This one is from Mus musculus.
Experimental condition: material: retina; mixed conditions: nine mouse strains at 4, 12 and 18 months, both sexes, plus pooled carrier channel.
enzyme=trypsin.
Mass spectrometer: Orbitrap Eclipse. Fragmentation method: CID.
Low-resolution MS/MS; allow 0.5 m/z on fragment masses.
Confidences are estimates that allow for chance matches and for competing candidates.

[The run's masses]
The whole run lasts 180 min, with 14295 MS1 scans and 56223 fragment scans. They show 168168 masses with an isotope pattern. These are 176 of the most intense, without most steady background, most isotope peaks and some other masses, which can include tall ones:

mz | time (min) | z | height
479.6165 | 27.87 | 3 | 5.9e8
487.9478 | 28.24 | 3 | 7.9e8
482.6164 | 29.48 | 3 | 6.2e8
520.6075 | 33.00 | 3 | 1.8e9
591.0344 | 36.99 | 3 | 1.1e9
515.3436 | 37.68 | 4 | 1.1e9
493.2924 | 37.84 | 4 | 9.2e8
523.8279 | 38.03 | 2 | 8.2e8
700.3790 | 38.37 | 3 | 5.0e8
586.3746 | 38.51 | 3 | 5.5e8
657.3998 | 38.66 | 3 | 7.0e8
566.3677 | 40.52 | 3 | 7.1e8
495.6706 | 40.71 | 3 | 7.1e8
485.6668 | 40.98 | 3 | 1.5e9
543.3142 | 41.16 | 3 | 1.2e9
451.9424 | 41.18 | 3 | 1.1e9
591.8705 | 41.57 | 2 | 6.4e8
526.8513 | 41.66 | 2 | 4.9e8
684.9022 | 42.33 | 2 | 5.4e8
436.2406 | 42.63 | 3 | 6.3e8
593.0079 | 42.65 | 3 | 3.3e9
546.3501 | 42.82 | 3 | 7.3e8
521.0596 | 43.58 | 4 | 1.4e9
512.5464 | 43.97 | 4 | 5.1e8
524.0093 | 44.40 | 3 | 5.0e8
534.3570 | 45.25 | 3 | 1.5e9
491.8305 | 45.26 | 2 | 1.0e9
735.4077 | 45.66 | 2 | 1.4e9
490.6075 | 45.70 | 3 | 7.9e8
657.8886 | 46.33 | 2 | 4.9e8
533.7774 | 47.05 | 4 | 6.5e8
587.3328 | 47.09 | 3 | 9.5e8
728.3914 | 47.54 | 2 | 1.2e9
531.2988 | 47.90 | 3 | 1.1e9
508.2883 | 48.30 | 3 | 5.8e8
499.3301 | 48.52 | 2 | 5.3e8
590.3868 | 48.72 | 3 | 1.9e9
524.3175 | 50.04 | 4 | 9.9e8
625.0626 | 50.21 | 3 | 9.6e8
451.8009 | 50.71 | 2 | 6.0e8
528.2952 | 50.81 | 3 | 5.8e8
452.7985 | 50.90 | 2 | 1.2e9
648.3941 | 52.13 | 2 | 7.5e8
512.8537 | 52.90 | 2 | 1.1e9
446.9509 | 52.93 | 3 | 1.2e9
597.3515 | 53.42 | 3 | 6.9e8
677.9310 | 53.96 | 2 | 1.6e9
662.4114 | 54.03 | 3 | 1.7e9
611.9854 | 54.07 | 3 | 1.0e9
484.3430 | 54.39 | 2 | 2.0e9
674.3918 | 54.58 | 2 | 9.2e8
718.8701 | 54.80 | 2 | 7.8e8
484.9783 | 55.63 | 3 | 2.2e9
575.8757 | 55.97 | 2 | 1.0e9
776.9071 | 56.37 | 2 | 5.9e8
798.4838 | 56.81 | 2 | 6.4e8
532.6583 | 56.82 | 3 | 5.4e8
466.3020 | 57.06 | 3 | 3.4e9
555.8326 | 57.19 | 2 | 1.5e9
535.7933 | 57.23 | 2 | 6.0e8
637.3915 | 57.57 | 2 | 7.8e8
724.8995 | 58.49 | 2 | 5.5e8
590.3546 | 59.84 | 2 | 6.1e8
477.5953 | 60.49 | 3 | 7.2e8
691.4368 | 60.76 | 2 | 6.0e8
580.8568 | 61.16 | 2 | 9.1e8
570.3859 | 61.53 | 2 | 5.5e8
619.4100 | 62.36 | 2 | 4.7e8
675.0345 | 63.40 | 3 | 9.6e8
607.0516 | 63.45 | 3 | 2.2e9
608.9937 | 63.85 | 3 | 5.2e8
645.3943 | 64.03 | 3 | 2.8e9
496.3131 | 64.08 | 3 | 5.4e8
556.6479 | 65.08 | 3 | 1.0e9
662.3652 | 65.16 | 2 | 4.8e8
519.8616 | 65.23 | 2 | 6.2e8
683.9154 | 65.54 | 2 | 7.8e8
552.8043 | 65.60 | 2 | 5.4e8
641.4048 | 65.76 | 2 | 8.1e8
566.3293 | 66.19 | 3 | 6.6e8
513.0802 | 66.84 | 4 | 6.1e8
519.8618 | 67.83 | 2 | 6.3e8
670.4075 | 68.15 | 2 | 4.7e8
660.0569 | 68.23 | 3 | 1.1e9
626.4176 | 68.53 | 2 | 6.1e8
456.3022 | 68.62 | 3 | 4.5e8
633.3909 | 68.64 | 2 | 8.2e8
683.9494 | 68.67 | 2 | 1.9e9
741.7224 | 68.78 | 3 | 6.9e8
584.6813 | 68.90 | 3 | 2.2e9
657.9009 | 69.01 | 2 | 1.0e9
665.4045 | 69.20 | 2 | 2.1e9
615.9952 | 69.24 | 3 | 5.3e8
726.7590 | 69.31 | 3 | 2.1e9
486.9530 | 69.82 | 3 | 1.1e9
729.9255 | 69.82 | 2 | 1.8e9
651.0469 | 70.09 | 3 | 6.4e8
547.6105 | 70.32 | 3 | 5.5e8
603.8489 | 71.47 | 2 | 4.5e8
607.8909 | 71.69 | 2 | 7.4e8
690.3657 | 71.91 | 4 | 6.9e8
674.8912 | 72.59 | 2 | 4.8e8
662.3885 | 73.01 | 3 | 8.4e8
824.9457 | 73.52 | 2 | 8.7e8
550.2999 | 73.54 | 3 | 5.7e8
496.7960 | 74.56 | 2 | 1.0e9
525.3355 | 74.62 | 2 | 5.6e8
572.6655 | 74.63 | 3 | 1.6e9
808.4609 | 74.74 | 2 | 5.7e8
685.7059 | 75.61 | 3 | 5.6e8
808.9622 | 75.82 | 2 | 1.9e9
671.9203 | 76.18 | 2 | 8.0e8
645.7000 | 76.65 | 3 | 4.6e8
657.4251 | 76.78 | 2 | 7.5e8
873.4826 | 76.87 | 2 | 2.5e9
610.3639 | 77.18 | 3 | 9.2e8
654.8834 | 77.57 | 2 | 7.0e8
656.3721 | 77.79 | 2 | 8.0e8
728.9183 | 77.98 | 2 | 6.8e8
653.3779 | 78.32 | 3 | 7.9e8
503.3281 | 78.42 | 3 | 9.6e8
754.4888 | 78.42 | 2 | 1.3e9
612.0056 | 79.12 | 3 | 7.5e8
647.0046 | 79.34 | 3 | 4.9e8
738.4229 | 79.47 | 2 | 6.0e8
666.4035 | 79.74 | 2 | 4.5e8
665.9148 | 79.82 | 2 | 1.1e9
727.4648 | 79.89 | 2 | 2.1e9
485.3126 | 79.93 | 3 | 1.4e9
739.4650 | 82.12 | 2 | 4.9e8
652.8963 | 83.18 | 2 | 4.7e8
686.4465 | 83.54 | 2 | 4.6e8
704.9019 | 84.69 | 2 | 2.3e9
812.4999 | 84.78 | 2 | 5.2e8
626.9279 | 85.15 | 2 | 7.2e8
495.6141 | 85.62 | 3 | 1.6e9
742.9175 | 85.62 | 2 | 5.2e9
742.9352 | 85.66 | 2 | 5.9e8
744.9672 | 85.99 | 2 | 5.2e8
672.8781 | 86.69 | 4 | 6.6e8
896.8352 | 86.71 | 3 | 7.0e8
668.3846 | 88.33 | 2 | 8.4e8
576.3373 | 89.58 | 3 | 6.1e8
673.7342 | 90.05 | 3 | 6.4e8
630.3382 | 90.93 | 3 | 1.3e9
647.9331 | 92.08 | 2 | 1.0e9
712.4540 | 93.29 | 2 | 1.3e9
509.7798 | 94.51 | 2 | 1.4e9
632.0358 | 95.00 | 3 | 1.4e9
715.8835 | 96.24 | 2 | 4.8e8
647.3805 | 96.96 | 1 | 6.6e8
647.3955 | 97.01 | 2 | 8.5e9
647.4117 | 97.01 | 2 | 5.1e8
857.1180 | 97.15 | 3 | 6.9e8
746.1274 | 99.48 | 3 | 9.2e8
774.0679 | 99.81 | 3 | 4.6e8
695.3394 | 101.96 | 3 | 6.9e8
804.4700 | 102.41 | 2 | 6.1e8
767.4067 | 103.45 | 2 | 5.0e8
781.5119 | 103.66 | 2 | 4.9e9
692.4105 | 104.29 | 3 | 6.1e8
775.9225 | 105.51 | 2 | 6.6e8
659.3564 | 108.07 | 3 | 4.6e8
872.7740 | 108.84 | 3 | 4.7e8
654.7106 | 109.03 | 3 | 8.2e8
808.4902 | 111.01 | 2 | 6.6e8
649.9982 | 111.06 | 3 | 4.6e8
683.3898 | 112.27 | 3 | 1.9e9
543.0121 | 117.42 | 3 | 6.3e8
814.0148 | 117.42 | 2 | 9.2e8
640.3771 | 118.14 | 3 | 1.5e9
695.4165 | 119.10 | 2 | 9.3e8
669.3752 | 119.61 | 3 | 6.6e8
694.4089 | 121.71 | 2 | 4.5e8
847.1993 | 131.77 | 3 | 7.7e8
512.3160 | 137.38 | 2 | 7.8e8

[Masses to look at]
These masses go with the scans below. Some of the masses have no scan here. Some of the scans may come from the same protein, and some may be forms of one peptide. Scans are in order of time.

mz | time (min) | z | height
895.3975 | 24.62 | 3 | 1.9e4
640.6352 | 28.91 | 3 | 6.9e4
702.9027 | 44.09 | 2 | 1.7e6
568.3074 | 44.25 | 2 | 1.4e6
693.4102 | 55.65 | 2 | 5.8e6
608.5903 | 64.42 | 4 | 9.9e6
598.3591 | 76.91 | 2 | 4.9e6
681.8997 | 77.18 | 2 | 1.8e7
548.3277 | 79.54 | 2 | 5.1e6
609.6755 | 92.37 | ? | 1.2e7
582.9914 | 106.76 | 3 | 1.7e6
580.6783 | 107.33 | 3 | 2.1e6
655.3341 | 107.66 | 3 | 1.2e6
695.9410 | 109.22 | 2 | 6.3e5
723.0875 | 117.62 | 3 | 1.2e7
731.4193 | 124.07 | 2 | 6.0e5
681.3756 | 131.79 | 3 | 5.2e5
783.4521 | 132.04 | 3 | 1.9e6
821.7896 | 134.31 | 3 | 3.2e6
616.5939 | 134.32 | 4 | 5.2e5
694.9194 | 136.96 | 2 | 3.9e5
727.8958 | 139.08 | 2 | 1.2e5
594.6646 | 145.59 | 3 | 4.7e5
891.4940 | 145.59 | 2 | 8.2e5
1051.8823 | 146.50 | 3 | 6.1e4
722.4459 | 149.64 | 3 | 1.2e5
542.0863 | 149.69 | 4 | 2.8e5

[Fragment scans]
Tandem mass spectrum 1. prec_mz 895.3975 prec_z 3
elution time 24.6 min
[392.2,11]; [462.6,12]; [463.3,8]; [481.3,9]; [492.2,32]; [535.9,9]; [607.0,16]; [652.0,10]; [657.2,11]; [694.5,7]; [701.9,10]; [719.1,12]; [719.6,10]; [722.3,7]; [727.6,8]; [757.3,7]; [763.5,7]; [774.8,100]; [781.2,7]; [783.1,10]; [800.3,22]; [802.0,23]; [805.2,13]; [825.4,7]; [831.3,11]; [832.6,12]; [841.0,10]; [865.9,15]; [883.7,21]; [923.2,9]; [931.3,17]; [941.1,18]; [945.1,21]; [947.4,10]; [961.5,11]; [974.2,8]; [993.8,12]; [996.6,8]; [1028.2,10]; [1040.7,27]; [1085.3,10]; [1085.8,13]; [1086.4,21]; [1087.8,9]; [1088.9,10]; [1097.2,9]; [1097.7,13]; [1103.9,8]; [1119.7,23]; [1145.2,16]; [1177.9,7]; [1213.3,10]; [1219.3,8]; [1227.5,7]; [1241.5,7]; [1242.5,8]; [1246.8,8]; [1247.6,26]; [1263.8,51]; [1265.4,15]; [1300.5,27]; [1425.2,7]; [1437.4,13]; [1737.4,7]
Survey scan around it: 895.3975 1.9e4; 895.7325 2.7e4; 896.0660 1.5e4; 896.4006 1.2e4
Peak identities: 492.2 y4; 781.2 y7; 941.1 y8; 1028.2 y9; 1085.3 y10; 1213.3 y11; 1300.5 y12; 1437.4 y13; 719.1 y13++; 783.1 y14++; 841.0 y15++; 1737.4 y16; 392.2 b1; 463.3 b2; 805.2 b6; 947.4 b8; 1247.6 b11; 800.3 b14++; 1097.2 b20++; 763.5 y7-H2O; 923.2 y8-H2O; 931.3 y18-H2O++; 607.0 y5 or y11++
Rank 1: (tmtpro)-SAPASSAAGDQHSQGSC(cam)SSDSTER
Confidence in the match: 0.99

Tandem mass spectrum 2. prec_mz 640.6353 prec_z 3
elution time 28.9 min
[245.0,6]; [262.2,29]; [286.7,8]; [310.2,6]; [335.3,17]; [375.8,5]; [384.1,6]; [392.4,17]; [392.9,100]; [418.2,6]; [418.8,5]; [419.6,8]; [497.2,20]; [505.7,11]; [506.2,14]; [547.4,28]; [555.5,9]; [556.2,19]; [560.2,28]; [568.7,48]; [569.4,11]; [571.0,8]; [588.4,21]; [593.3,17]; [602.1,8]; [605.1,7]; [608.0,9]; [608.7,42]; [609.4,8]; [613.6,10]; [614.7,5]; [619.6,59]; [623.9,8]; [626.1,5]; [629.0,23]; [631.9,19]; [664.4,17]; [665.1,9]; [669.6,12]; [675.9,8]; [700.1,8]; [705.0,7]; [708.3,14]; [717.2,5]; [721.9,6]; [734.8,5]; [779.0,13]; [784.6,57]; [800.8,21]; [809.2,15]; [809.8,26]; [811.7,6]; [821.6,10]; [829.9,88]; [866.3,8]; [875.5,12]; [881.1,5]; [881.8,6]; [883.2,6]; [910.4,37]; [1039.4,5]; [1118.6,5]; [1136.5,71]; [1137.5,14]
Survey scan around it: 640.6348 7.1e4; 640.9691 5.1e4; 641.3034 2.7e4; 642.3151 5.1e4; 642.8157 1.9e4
Peak identities: 262.2 y2; 506.2 y4; 593.3 y5; 708.3 y6; 910.4 y8; 1039.4 y9; 1136.5 y10; 568.7 y10++; 418.2 b1; 555.5 b2; 669.6 b3; 335.3 b3++; 784.6 b4; 392.9 b4++; 556.2 b7++; 664.4 b9++; 829.9 b12++; 1118.6 y10-H2O; 547.4 b7-H2O++; 1137.5 y10 isotope
Rank 1: (tmtpro)-IHNDPETTDSEDSR
Confidence in the match: 0.99

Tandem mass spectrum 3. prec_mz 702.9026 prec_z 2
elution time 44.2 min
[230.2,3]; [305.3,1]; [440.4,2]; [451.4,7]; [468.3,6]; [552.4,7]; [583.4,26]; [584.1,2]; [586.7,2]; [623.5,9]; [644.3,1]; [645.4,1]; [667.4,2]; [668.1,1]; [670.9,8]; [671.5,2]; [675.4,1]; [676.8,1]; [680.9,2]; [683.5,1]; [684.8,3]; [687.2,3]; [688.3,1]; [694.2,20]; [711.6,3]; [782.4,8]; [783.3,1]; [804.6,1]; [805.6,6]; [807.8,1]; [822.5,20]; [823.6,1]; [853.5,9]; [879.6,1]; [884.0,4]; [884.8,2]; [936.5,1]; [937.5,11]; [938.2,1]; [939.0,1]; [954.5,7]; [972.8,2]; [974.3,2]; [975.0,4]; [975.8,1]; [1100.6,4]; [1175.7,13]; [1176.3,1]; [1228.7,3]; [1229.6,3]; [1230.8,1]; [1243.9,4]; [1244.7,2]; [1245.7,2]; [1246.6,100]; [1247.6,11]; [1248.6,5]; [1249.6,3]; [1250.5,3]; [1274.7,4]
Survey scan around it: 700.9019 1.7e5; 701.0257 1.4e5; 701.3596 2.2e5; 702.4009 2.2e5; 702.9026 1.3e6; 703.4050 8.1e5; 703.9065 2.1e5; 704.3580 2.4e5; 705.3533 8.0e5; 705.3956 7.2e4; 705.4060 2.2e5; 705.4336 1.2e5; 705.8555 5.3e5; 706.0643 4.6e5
Peak identities: 451.4 y1; 552.4 y2; 623.5 y3; 822.5 y5; 937.5 y6; 468.3 b1; 583.4 b2; 782.4 b4; 853.5 b5; 954.5 b6; 805.6 y5-NH3; 783.3 b4 isotope; 823.6 y5 isotope
Rank 1: (tmtpro)-YDQAATK(tmtpro)
Confidence in the match: 0.99

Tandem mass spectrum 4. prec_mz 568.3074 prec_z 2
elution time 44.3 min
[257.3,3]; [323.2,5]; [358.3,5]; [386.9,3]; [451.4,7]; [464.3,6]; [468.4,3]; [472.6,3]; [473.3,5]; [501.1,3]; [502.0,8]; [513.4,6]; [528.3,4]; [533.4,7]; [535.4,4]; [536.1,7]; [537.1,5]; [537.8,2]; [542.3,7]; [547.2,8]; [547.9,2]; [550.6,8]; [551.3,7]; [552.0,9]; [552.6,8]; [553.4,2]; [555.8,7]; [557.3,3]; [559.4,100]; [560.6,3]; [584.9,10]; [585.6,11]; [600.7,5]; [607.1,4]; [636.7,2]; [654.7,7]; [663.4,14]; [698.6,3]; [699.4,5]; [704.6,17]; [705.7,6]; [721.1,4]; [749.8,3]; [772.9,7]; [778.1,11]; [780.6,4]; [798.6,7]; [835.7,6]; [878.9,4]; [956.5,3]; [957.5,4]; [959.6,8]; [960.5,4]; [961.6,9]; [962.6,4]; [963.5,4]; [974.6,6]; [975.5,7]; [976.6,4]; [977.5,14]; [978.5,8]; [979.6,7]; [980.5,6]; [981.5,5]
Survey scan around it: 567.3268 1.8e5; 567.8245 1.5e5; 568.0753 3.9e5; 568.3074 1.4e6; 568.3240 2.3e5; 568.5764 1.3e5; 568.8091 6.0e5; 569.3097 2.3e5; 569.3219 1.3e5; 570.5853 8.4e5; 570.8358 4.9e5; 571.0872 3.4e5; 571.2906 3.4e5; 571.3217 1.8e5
Peak identities: no assignments
Rank 1: no confident match

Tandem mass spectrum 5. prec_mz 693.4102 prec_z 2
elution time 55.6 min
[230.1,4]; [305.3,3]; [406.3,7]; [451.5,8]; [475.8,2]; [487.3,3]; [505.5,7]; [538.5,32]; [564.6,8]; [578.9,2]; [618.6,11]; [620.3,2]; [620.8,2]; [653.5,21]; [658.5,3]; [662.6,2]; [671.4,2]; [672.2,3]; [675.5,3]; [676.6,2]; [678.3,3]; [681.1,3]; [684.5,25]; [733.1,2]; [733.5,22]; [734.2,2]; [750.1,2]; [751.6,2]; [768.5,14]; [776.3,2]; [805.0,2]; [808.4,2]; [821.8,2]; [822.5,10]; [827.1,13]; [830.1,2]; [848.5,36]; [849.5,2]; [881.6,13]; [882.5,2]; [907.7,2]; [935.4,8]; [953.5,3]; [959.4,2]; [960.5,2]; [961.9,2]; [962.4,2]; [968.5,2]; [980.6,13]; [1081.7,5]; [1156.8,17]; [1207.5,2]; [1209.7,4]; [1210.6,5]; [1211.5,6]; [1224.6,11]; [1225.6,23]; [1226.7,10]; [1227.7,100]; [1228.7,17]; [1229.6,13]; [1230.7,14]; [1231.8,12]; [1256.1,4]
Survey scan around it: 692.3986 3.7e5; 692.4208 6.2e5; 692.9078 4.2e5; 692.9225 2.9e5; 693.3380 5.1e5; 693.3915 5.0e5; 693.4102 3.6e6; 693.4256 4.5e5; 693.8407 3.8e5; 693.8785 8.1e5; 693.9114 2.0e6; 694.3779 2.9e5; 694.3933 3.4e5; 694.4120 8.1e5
Peak identities: 451.5 y1; 538.5 y2; 653.5 y3; 768.5 y4; 881.6 y5; 980.6 y6; 406.3 b1; 505.5 b2; 618.6 b3; 733.5 b4; 848.5 b5; 487.3 b2-H2O; 684.5 precursor-H2O++; 849.5 b5 isotope; 882.5 y5 isotope
Rank 1: (tmtpro)-TVIDDSK(tmtpro)
Confidence in the match: 0.99

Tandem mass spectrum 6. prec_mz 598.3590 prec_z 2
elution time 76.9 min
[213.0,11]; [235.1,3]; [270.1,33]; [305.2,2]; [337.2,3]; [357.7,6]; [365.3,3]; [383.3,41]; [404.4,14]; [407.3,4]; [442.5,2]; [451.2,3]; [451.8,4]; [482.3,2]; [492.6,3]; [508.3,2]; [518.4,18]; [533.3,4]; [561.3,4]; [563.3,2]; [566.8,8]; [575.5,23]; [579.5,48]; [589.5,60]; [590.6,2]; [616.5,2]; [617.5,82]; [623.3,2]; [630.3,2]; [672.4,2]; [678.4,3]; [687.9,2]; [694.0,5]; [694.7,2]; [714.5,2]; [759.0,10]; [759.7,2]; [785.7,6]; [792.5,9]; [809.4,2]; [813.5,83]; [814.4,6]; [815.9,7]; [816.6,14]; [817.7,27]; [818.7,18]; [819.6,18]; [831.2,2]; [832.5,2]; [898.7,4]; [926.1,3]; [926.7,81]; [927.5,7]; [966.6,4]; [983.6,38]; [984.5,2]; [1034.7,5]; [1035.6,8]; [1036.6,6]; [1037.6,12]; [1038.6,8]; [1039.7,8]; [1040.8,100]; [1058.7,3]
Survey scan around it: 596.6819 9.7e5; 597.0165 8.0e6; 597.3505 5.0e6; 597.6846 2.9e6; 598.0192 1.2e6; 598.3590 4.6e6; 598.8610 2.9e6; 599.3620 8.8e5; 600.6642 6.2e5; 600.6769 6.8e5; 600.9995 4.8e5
Peak identities: 508.3 y4; 579.5 y5; 678.4 y6; 792.5 y7; 404.4 b1; 518.4 b2; 617.5 b3
Rank 1: (tmtpro)-VNVAGIYR
Confidence in the match: 0.95

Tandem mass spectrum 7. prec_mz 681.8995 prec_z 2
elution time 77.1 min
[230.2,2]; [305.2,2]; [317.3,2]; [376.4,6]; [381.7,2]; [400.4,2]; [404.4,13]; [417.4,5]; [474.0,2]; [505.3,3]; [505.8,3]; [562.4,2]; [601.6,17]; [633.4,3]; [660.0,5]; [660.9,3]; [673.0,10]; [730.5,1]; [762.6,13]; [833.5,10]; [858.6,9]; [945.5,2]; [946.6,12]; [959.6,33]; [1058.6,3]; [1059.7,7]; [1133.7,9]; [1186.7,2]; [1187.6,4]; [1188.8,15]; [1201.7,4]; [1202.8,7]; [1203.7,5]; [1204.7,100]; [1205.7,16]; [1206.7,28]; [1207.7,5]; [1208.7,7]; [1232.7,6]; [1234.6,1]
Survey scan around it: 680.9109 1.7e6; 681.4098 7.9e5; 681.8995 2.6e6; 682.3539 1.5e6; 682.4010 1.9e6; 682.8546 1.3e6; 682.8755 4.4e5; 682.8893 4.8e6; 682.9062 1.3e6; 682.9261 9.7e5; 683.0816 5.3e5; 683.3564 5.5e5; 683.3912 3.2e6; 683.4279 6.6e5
Peak identities: 417.4 y3; 959.6 y8; 404.4 b1; 633.4 b3; 833.5 b5; 946.6 b6; 1059.7 b7; 1188.8 b8; 400.4 y3-NH3; 376.4 a1; 673.0 precursor-H2O++
Rank 1: (tmtpro)-VDNVTIIER
Confidence in the match: 0.98

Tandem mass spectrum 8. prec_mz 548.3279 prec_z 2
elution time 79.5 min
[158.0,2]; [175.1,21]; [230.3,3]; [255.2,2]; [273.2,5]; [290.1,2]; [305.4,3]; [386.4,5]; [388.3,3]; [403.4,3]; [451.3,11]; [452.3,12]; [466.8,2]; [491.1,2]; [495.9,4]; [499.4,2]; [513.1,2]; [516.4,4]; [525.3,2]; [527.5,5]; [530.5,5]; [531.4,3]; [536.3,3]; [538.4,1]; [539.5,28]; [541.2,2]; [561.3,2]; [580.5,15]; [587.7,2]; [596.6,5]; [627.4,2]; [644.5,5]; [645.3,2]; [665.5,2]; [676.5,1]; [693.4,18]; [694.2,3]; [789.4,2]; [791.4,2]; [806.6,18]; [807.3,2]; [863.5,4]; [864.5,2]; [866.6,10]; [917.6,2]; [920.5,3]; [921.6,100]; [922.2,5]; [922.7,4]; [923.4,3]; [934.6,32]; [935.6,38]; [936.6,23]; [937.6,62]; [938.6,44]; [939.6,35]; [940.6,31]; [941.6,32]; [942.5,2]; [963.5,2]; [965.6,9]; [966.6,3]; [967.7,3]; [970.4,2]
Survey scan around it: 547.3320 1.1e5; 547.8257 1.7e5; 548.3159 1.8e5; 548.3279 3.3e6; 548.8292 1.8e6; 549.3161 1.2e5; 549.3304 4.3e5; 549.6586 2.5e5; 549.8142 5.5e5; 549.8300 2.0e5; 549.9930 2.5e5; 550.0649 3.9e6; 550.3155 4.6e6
Peak identities: 175.1 y1; 403.4 y3; 516.4 y4; 644.5 y6; 452.3 b1; 580.5 b3; 693.4 b4; 806.6 b5; 921.6 b6; 273.2 y2-NH3; 539.5 precursor-H2O++; 645.3 y6 isotope
Rank 1: (tmtpro)-FGALIDR
Confidence in the match: 0.98

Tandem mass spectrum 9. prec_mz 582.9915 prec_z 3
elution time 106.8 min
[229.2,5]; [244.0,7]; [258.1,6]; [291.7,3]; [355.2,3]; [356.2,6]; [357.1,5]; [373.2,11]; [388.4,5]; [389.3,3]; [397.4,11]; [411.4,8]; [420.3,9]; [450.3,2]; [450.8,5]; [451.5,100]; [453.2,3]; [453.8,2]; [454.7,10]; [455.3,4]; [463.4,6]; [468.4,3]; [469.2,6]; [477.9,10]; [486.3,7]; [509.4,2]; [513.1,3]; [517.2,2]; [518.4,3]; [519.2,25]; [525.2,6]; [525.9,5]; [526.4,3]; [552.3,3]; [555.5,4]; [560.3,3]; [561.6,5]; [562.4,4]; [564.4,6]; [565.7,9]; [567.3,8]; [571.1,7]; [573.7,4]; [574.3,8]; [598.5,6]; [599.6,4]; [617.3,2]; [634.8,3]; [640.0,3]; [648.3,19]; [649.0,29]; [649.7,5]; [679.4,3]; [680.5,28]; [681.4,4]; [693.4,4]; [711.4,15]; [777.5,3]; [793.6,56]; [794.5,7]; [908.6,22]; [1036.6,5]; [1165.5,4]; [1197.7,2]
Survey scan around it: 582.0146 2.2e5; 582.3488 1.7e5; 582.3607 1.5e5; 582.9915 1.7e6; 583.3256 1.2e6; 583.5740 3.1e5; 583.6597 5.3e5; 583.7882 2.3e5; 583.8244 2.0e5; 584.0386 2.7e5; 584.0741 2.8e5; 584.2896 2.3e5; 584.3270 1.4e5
Peak identities: 451.5 y1; 711.4 y3; 420.3 y4++; 477.9 y5++; 648.3 y8++; 567.3 b2; 680.5 b3; 793.6 b4; 397.4 b4++; 908.6 b5; 454.7 b5++; 1036.6 b6; 519.2 b6++; 564.4 y2-H2O; 411.4 y4-H2O++; 574.3 b7-H2O++; 681.4 b3 isotope; 794.5 b4 isotope
Rank 1: (tmtpro)-FDILDQEMK(tmtpro)
Confidence in the match: 0.99

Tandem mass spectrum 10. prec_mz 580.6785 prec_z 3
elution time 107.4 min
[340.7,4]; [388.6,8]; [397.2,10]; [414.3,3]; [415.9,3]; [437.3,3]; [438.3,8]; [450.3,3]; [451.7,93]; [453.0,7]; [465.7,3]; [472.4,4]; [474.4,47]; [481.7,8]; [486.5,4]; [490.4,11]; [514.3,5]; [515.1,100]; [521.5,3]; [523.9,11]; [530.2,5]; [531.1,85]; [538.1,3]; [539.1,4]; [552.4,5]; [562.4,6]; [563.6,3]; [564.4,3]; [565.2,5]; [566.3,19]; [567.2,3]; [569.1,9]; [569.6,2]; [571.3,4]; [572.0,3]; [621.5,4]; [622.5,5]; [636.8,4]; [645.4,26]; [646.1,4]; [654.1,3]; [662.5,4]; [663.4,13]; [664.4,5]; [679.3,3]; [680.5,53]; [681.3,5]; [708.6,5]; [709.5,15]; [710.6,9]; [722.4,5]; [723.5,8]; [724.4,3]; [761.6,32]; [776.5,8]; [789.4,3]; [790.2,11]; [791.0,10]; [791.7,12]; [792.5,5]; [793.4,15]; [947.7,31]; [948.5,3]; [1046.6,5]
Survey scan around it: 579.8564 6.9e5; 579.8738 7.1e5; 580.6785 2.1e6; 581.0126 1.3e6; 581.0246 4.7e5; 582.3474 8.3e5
Peak identities: 451.7 y1; 566.3 y2; 680.5 y3; 793.4 y4; 397.2 y4++; 490.4 y5++; 654.1 y8++; 761.6 b4; 947.7 b5; 474.4 b5++; 531.1 b6++; 662.5 y3-H2O; 663.4 y3-NH3; 388.6 y4-H2O++; 567.2 y2 isotope; 664.4 y3-NH3 isotope; 681.3 y3 isotope; 948.5 b5 isotope
Rank 1: (tmtpro)-ELTLWINDK(tmtpro)
Confidence in the match: 0.99

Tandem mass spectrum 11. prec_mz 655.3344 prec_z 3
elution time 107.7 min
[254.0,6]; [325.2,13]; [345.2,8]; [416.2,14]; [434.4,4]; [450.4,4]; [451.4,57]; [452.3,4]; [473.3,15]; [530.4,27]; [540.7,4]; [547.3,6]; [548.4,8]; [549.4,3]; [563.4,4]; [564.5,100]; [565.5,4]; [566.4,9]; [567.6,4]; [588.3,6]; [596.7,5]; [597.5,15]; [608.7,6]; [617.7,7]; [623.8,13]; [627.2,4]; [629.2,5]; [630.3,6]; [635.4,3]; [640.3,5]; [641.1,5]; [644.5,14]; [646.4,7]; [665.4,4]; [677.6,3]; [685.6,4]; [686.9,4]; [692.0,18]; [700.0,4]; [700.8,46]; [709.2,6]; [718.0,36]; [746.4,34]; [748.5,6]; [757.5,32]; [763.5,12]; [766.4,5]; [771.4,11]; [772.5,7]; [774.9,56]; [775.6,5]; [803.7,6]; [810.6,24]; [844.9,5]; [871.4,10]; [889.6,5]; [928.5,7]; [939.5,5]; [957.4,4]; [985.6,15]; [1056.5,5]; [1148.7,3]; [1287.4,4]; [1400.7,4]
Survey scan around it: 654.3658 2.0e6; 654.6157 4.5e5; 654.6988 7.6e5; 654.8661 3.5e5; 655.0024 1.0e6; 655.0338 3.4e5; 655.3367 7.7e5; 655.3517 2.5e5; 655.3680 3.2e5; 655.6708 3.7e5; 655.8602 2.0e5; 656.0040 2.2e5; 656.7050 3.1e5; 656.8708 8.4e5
Peak identities: 451.4 y1; 564.5 y2; 677.6 y3; 597.5 y7++; 718.0 y10++; 746.4 y11++; 774.9 y12++; 810.6 y13++; 345.2 b3; 416.2 b4; 473.3 b5; 530.4 b6; 627.2 b7; 771.4 b9; 957.4 b10; 644.5 b13++; 1400.7 b14; 700.8 b14++; 757.5 b15++; 434.4 y1-NH3; 939.5 b10-H2O; 635.4 b13-H2O++; 692.0 b14-H2O++; 748.5 b15-H2O++; 452.3 y1 isotope; 565.5 y2 isotope; 772.5 b9 isotope
Rank 1: (ac)-AAC(cam)AGGPGSWSENILK(tmtpro)
Confidence in the match: 0.99

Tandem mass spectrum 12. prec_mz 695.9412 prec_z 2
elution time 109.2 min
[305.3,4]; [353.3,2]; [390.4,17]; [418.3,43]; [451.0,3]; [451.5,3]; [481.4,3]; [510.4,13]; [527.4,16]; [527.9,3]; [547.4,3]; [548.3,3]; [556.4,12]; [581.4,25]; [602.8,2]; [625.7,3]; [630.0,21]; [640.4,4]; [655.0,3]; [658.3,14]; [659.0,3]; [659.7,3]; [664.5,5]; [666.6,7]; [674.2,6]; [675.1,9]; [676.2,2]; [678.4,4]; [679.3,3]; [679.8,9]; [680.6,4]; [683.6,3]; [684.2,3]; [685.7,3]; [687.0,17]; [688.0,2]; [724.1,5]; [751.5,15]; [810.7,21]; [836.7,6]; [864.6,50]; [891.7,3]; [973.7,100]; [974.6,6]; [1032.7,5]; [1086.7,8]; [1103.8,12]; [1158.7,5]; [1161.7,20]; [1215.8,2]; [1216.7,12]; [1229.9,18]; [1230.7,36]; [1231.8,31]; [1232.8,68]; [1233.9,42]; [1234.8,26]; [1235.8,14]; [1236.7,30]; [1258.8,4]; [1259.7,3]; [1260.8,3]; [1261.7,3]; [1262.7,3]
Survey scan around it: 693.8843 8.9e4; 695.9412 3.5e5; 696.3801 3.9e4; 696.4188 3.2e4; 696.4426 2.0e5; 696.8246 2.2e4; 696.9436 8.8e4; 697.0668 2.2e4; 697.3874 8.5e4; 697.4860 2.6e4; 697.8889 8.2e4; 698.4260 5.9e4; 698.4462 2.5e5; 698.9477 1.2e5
Peak identities: 527.4 y5; 640.4 y6; 810.7 y8; 973.7 y9; 418.3 b1; 581.4 b2; 751.5 b4; 864.6 b5; 1032.7 b7; 1103.8 b8; 1216.7 b9; 510.4 y5-NH3; 390.4 a1; 666.6 a3; 836.7 a5; 687.0 precursor-H2O++; 974.6 y9 isotope
Rank 1: (tmtpro)-IYLGLPAALR
Confidence in the match: 0.50
Not ruled out: (tmtpro)-LYLGLPAALR (confidence 0.50)
Leucine and isoleucine cannot be told apart here.

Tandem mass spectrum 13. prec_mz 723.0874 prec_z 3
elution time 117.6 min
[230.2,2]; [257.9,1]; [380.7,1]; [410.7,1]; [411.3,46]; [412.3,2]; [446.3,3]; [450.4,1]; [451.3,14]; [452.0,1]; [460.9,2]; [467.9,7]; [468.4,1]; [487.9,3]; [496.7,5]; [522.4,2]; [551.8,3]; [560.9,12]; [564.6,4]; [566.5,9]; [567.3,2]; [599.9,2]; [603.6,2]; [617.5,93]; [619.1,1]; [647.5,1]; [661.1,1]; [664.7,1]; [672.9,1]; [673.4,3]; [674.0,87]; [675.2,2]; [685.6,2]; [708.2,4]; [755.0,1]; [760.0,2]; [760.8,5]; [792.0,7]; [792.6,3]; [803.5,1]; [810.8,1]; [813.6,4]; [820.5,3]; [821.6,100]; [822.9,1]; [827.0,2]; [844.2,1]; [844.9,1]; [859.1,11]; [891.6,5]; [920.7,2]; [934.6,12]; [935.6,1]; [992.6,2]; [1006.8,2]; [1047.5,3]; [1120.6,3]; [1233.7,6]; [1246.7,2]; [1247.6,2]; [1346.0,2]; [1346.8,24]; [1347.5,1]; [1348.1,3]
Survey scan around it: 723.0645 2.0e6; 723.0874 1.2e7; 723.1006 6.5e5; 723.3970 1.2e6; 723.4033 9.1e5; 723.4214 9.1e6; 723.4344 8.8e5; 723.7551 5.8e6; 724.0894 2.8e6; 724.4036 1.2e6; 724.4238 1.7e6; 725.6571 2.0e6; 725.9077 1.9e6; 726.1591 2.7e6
Peak identities: 451.3 y1; 564.6 y2; 821.6 y4; 411.3 y4++; 934.6 y5; 467.9 y5++; 1047.5 y6; 891.6 b5; 496.7 b6++; 1120.6 b7; 560.9 b7++; 1233.7 b8; 617.5 b8++; 1346.8 b9; 674.0 b9++; 487.9 b6-H2O++; 551.8 b7-H2O++; 935.6 y5 isotope
Rank 1: (tmtpro)-ENVIMTQILPC(cam)IK(tmtpro)
Confidence in the match: 0.99

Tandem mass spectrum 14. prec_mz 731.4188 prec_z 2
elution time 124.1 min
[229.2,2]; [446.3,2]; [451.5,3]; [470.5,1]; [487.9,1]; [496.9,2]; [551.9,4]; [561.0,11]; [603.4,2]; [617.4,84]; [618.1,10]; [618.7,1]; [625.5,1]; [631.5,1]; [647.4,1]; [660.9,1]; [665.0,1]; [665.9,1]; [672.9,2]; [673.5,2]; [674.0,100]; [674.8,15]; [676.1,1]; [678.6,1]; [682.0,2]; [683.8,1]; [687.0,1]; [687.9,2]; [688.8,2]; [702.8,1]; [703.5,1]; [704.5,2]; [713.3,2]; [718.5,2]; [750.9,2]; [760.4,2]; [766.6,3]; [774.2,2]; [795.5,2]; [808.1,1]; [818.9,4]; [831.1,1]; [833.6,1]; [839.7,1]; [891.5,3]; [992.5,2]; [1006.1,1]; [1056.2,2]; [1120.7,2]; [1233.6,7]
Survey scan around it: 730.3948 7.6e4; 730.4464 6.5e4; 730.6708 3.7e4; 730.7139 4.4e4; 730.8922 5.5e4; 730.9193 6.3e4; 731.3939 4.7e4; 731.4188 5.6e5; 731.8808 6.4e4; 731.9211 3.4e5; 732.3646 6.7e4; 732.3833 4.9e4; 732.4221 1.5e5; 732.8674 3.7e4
Peak identities: 760.4 b4; 891.5 b5; 992.5 b6; 1233.6 b8
Rank 1: (tmtpro)-ENVIMTQILP
Confidence in the match: 0.90

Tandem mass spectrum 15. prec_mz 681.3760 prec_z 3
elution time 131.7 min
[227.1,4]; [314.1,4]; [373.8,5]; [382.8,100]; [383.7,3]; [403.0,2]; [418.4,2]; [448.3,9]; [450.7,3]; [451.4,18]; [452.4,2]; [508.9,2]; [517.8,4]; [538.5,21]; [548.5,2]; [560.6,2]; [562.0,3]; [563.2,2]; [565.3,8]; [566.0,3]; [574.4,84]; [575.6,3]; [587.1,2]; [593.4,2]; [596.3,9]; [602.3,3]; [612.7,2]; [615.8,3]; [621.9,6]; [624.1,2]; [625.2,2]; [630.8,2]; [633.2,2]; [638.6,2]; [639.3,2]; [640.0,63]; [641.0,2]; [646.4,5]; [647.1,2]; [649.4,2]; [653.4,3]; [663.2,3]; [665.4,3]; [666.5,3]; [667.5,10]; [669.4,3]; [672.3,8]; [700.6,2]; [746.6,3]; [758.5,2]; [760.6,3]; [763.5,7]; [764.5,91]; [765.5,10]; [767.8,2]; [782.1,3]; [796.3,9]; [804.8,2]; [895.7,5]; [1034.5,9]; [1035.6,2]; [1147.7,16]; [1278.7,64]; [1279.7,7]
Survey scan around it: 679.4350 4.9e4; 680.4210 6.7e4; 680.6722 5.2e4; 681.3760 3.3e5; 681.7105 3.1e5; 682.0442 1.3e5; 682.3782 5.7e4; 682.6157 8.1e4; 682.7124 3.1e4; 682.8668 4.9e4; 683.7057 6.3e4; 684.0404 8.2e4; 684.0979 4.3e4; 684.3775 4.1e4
Peak identities: 451.4 y1; 538.5 y2; 667.5 y3; 764.5 y4; 382.8 y4++; 895.7 y5; 448.3 y5++; 418.4 b1; 1034.5 b6; 517.8 b6++; 1147.7 b7; 574.4 b7++; 1278.7 b8; 640.0 b8++; 796.3 b11++; 746.6 y4-H2O; 452.4 y1 isotope; 765.5 y4 isotope; 1035.6 b6 isotope; 1279.7 b8 isotope
Rank 1: (tmtpro)-LSWLDDLMPESK(tmtpro)
Confidence in the match: 0.99

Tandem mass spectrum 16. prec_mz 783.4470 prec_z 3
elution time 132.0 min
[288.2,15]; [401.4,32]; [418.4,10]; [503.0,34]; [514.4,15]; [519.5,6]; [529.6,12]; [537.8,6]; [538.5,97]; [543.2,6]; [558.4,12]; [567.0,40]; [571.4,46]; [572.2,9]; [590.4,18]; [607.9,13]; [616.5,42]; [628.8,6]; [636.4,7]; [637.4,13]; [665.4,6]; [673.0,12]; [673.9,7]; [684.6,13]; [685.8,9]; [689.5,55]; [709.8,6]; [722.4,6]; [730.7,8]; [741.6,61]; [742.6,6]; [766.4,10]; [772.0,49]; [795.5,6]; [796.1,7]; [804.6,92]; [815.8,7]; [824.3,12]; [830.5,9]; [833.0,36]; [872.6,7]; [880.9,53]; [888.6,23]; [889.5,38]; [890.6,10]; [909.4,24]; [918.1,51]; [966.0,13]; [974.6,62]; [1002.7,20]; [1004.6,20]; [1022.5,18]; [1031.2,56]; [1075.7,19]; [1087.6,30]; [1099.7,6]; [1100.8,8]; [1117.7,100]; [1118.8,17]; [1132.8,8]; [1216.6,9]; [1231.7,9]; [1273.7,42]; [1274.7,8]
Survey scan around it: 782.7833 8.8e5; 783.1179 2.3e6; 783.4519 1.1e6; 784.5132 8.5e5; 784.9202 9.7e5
Peak identities: 288.2 y2; 401.4 y3; 514.4 y4; 571.4 y5; 684.6 y6; 741.6 y7; 888.6 y8; 1002.7 y9; 1117.7 y10; 1216.6 y11; 1273.7 y12; 637.4 y12++; 673.0 y13++; 830.5 y16++; 418.4 b1; 519.5 b2; 590.4 b3; 689.5 b4; 1004.6 b7; 503.0 b7++; 1075.7 b8; 538.5 b8++; 1132.8 b9; 1231.7 b10; 616.5 b10++; 804.6 b13++; 833.0 b14++; 889.5 b15++; 918.1 b16++; 974.6 b17++; 1031.2 b18++; 1087.6 b19++; 1099.7 y10-H2O; 872.6 b6-H2O; 795.5 b13-H2O++; 572.2 y5 isotope; 742.6 y7 isotope; 1118.8 y10 isotope; 1274.7 y12 isotope
Rank 1: (tmtpro)-LTAVSNNAGVDNFGLGLLLR
Confidence in the match: 0.99

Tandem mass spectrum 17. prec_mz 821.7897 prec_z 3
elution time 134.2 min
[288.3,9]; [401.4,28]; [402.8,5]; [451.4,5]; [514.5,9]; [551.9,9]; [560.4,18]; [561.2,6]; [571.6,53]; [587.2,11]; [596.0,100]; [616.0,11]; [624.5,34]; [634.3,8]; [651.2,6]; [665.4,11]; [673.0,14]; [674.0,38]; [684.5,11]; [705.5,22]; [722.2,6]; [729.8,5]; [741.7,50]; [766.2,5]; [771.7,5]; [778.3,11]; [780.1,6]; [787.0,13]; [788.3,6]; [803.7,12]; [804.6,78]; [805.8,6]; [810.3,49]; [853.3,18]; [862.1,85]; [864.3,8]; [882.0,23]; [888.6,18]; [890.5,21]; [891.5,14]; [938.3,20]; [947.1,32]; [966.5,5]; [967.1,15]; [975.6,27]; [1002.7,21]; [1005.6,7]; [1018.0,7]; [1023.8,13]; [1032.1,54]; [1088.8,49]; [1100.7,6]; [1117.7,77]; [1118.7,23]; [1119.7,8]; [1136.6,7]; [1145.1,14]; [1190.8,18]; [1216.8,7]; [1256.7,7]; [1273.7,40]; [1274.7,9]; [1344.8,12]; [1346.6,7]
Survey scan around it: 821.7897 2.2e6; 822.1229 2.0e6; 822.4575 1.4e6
Relative to scan 16, this peptide measures about 115.03 Da heavier. Recurring here: scan 16's y6, y7, y8, y9, y10, y11, y12 and y13++. Moved by the same mass, divided by the ion's charge: scan 16's b2 to 634.3 (b3 here), b3 to 705.5 (b4 here), b4 to 804.6 (b5 here), b7++ to 560.4 (b8++ here), b8 to 1190.8 (b9 here).
Peak identities: 288.3 y2; 401.4 y3; 514.5 y4; 571.6 y5; 684.5 y6; 741.7 y7; 888.6 y8; 1002.7 y9; 1117.7 y10; 1216.8 y11; 1273.7 y12; 1344.8 y13; 673.0 y13++; 787.0 y15++; 634.3 b3; 705.5 b4; 804.6 b5; 1005.6 b7; 560.4 b8++; 1190.8 b9; 596.0 b9++; 624.5 b10++; 674.0 b11++; 862.1 b14++; 890.5 b15++; 947.1 b16++; 975.6 b17++; 1032.1 b18++; 1088.8 b19++; 1145.1 b20++; 1100.7 y10-NH3; 1256.7 y12-NH3; 938.3 b16-H2O++; 1118.7 y10 isotope; 1274.7 y12 isotope
Rank 1: (tmtpro)-DLTAVSNNAGVDNFGLGLLLR
Confidence in the match: 0.99

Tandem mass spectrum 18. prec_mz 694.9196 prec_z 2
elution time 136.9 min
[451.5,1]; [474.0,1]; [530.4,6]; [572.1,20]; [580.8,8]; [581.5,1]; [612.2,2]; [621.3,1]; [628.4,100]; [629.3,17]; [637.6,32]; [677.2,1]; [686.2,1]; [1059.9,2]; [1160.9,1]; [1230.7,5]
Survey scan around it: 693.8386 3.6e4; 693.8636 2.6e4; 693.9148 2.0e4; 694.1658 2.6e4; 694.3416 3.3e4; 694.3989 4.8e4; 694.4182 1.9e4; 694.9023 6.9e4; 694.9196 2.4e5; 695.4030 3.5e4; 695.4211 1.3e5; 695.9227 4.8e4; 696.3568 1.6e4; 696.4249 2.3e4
Peak identities: 1059.9 b8
Rank 1: (tmtpro)-ALSEIAGITLP
Confidence in the match: 0.60
Not ruled out: something else (confidence 0.40)

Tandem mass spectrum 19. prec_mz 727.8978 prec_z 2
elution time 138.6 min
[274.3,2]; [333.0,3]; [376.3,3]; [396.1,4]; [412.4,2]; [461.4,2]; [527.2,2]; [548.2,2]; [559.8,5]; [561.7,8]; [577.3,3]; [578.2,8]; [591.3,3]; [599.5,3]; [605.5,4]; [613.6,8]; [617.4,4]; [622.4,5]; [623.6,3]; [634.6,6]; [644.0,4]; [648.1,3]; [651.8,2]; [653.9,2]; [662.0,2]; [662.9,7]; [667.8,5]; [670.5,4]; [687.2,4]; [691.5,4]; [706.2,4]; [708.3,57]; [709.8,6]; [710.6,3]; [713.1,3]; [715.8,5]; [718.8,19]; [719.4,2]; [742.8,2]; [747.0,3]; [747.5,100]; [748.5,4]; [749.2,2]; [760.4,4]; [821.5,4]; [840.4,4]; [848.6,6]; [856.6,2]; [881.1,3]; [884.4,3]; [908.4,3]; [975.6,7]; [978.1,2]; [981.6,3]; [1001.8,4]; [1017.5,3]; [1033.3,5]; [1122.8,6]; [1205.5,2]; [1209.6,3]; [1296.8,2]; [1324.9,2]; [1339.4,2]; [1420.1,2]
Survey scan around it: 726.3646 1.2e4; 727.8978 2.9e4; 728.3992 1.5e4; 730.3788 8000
Peak identities: 708.3 y6; 821.5 y7; 634.6 b3; 747.5 b4; 975.6 b6; 1122.8 b7; 718.8 precursor-H2O++; 748.5 b4 isotope
Rank 1: (tmtpro)-SEIIPMFSNL
Confidence in the match: 0.99

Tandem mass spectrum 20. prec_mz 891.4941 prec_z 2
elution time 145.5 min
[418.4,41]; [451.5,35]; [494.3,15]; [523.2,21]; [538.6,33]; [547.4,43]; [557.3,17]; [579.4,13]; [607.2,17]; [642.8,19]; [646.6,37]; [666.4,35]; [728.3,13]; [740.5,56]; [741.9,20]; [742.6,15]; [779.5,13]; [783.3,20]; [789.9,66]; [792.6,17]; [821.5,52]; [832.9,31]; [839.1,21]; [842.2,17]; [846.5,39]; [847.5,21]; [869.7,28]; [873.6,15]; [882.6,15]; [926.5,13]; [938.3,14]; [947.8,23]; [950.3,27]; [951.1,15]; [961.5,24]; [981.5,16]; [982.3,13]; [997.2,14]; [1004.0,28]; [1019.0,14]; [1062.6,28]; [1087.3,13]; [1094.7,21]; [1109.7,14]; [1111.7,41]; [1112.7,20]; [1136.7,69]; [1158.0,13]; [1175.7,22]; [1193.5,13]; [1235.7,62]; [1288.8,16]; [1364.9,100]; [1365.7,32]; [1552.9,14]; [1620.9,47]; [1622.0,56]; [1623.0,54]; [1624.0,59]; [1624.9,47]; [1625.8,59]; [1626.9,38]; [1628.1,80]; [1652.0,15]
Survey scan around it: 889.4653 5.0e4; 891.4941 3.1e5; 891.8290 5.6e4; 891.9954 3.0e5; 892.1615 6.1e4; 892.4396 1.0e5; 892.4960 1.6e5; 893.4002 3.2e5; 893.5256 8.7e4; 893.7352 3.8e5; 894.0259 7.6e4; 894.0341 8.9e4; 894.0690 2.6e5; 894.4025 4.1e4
Peak identities: 494.3 y4; 607.2 y5; 821.5 y7; 1136.7 y9; 1235.7 y10; 1364.9 y11; 418.4 b1; 547.4 b2; 646.6 b3; 961.5 b5; 1062.6 b6; 1175.7 b7; 1288.8 b8; 882.6 precursor-H2O++; 1365.7 y11 isotope
Rank 1: (tmtpro)-LEVWETLLTSMR
Confidence in the match: 0.99

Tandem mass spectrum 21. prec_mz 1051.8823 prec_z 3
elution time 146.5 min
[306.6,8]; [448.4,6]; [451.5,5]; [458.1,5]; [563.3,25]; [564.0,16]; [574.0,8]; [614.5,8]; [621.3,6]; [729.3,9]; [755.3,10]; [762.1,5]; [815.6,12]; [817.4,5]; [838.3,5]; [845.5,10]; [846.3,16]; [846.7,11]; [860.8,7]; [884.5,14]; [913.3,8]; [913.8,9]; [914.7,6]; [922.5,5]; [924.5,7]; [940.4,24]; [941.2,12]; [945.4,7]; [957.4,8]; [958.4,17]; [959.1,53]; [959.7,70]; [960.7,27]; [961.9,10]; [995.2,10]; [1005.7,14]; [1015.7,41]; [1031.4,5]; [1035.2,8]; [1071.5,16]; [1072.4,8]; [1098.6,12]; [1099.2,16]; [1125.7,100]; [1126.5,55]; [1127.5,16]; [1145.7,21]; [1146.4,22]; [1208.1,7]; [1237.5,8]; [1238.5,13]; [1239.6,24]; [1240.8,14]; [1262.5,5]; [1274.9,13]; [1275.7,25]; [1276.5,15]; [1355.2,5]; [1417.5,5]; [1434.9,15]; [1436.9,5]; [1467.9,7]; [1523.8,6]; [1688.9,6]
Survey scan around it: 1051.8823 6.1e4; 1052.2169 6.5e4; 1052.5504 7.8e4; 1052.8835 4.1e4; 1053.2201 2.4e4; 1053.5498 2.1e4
Peak identities: 451.5 y1; 614.5 y2; 729.3 y3; 913.8 y5; 1125.7 y7; 563.3 y7++; 1238.5 y8; 1523.8 y11; 860.8 y13++; 940.4 y14++; 846.3 b5; 959.7 b6; 1145.7 b7; 1274.9 b8; 1434.9 b9; 958.4 b14++; 914.7 y5 isotope; 960.7 b6 isotope; 1126.5 y7 isotope
Rank 1: (tmtpro)-IEDALLWEC(cam)PVGDILPDPSDYK(tmtpro)
Confidence in the match: 0.99

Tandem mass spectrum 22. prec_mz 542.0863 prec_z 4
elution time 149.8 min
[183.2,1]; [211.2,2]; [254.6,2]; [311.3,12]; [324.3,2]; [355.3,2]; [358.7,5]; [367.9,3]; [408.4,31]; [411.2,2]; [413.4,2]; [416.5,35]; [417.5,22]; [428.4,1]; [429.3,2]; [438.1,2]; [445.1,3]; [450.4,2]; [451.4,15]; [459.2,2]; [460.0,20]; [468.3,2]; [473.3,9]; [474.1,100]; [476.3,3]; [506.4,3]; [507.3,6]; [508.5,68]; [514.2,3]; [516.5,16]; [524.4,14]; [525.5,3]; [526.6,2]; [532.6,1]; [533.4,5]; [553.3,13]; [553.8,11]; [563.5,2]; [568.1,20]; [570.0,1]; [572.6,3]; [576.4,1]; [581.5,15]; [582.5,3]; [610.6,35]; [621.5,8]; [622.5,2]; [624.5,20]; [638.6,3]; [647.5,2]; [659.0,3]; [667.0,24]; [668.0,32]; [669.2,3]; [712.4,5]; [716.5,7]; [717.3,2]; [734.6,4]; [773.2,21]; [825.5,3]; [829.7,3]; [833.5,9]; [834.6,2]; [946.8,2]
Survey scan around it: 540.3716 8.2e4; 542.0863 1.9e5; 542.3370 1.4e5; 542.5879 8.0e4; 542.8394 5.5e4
Peak identities: 451.4 y1; 508.5 y2; 621.5 y3; 311.3 y3++; 416.5 y5++; 460.0 y6++; 516.5 y7++; 610.6 y9++; 667.0 y10++; 833.5 b6; 474.1 b7++; 568.1 b9++; 624.5 b10++; 668.0 b11++; 773.2 b13++; 829.7 b14++; 622.5 y3 isotope; 834.6 b6 isotope
Rank 1: (tmtpro)-SALASVIMGLSPILGK(tmtpro)
Confidence in the match: 0.99

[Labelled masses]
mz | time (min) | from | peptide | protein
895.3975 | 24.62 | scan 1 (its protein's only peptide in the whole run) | (tmtpro)-SAPASSAAGDQHSQGSC(cam)SSDSTER | Yaf2 (rests on one peptide)
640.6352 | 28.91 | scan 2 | (tmtpro)-IHNDPETTDSEDSR | Lrba
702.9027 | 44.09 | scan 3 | (tmtpro)-YDQAATK(tmtpro) | Aipl1
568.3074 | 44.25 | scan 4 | unassigned | -
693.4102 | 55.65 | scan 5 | (tmtpro)-TVIDDSK(tmtpro) | Aipl1
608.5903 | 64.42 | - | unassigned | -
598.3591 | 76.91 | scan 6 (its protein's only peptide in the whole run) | (tmtpro)-VNVAGIYR | Mcm4 (rests on one peptide)
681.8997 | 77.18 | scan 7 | (tmtpro)-VDNVTIIER | Sptb
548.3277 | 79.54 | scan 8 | (tmtpro)-FGALIDR | Slco1a4 (or a close relative)
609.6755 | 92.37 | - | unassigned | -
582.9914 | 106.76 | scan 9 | (tmtpro)-FDILDQEMK(tmtpro) | Sptb
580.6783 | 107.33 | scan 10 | (tmtpro)-ELTLWINDK(tmtpro) | Sptb
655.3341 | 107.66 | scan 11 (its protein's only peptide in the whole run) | (ac)-AAC(cam)AGGPGSWSENILK(tmtpro) | Fam151b (rests on one peptide)
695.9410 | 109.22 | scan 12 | (tmtpro)-IYLGLPAALR (I or L uncertain) | Slco1a4 (or a close relative)
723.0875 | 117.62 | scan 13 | (tmtpro)-ENVIMTQILPC(cam)IK(tmtpro) | Ppp2r1a
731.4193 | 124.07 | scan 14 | (tmtpro)-ENVIMTQILP | Ppp2r1a
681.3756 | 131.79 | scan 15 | (tmtpro)-LSWLDDLMPESK(tmtpro) | Slc4a10 (or a close relative)
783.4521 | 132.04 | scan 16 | (tmtpro)-LTAVSNNAGVDNFGLGLLLR | Oxct1
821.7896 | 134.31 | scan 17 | (tmtpro)-DLTAVSNNAGVDNFGLGLLLR | Oxct1
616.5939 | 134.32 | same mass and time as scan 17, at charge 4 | (tmtpro)-DLTAVSNNAGVDNFGLGLLLR | Oxct1
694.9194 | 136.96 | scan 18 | (tmtpro)-ALSEIAGITLP (uncertain) | Ndufs1, if the peptide is right
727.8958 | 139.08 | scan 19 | (tmtpro)-SEIIPMFSNL | Ppp2r1a
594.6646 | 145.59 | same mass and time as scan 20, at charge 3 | (tmtpro)-LEVWETLLTSMR | Aipl1
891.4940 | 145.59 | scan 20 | (tmtpro)-LEVWETLLTSMR | Aipl1
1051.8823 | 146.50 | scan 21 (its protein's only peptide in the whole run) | (tmtpro)-IEDALLWEC(cam)PVGDILPDPSDYK(tmtpro) | Dcaf17 (rests on one peptide)
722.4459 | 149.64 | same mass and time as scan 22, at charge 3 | (tmtpro)-SALASVIMGLSPILGK(tmtpro) | Ppp2r1a
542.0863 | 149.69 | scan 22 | (tmtpro)-SALASVIMGLSPILGK(tmtpro) | Ppp2r1a

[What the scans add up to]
- Scans 3, 5 and 20: 3 peptides of Aryl-hydrocarbon-interacting protein-like 1 (Aipl1, Q924K1). These scans cover residues 47-53, 69-80 and 194-200 of its 328 residues.
- Scans 7, 9 and 10: 3 peptides of Spectrin beta chain, erythrocytic (Sptb, P15508). These scans cover residues 882-890, 1277-1285 and 1739-1747 of its 2128 residues.
- Scans 8 and 12: 2 peptides of Solute carrier organic anion transporter family member 1A4 (Slco1a4, Q9EP96). These scans cover residues 567-573 and 600-609 of its 670 residues. Each could also come from a close relative.
- Scans 13, 14, 19 and 22: 4 peptides of Serine/threonine-protein phosphatase 2A 65 kDa regulatory subunit A alpha isoform (Ppp2r1a, Q76MZ3). These scans cover residues 203-212, 319-331 and 343-358 of its 589 residues.
- Scans 16 and 17: 2 peptides of Succinyl-CoA:3-ketoacid coenzyme A transferase 1, mitochondrial (Oxct1, Q9D0K2). These scans cover residues 84-104 of its 520 residues.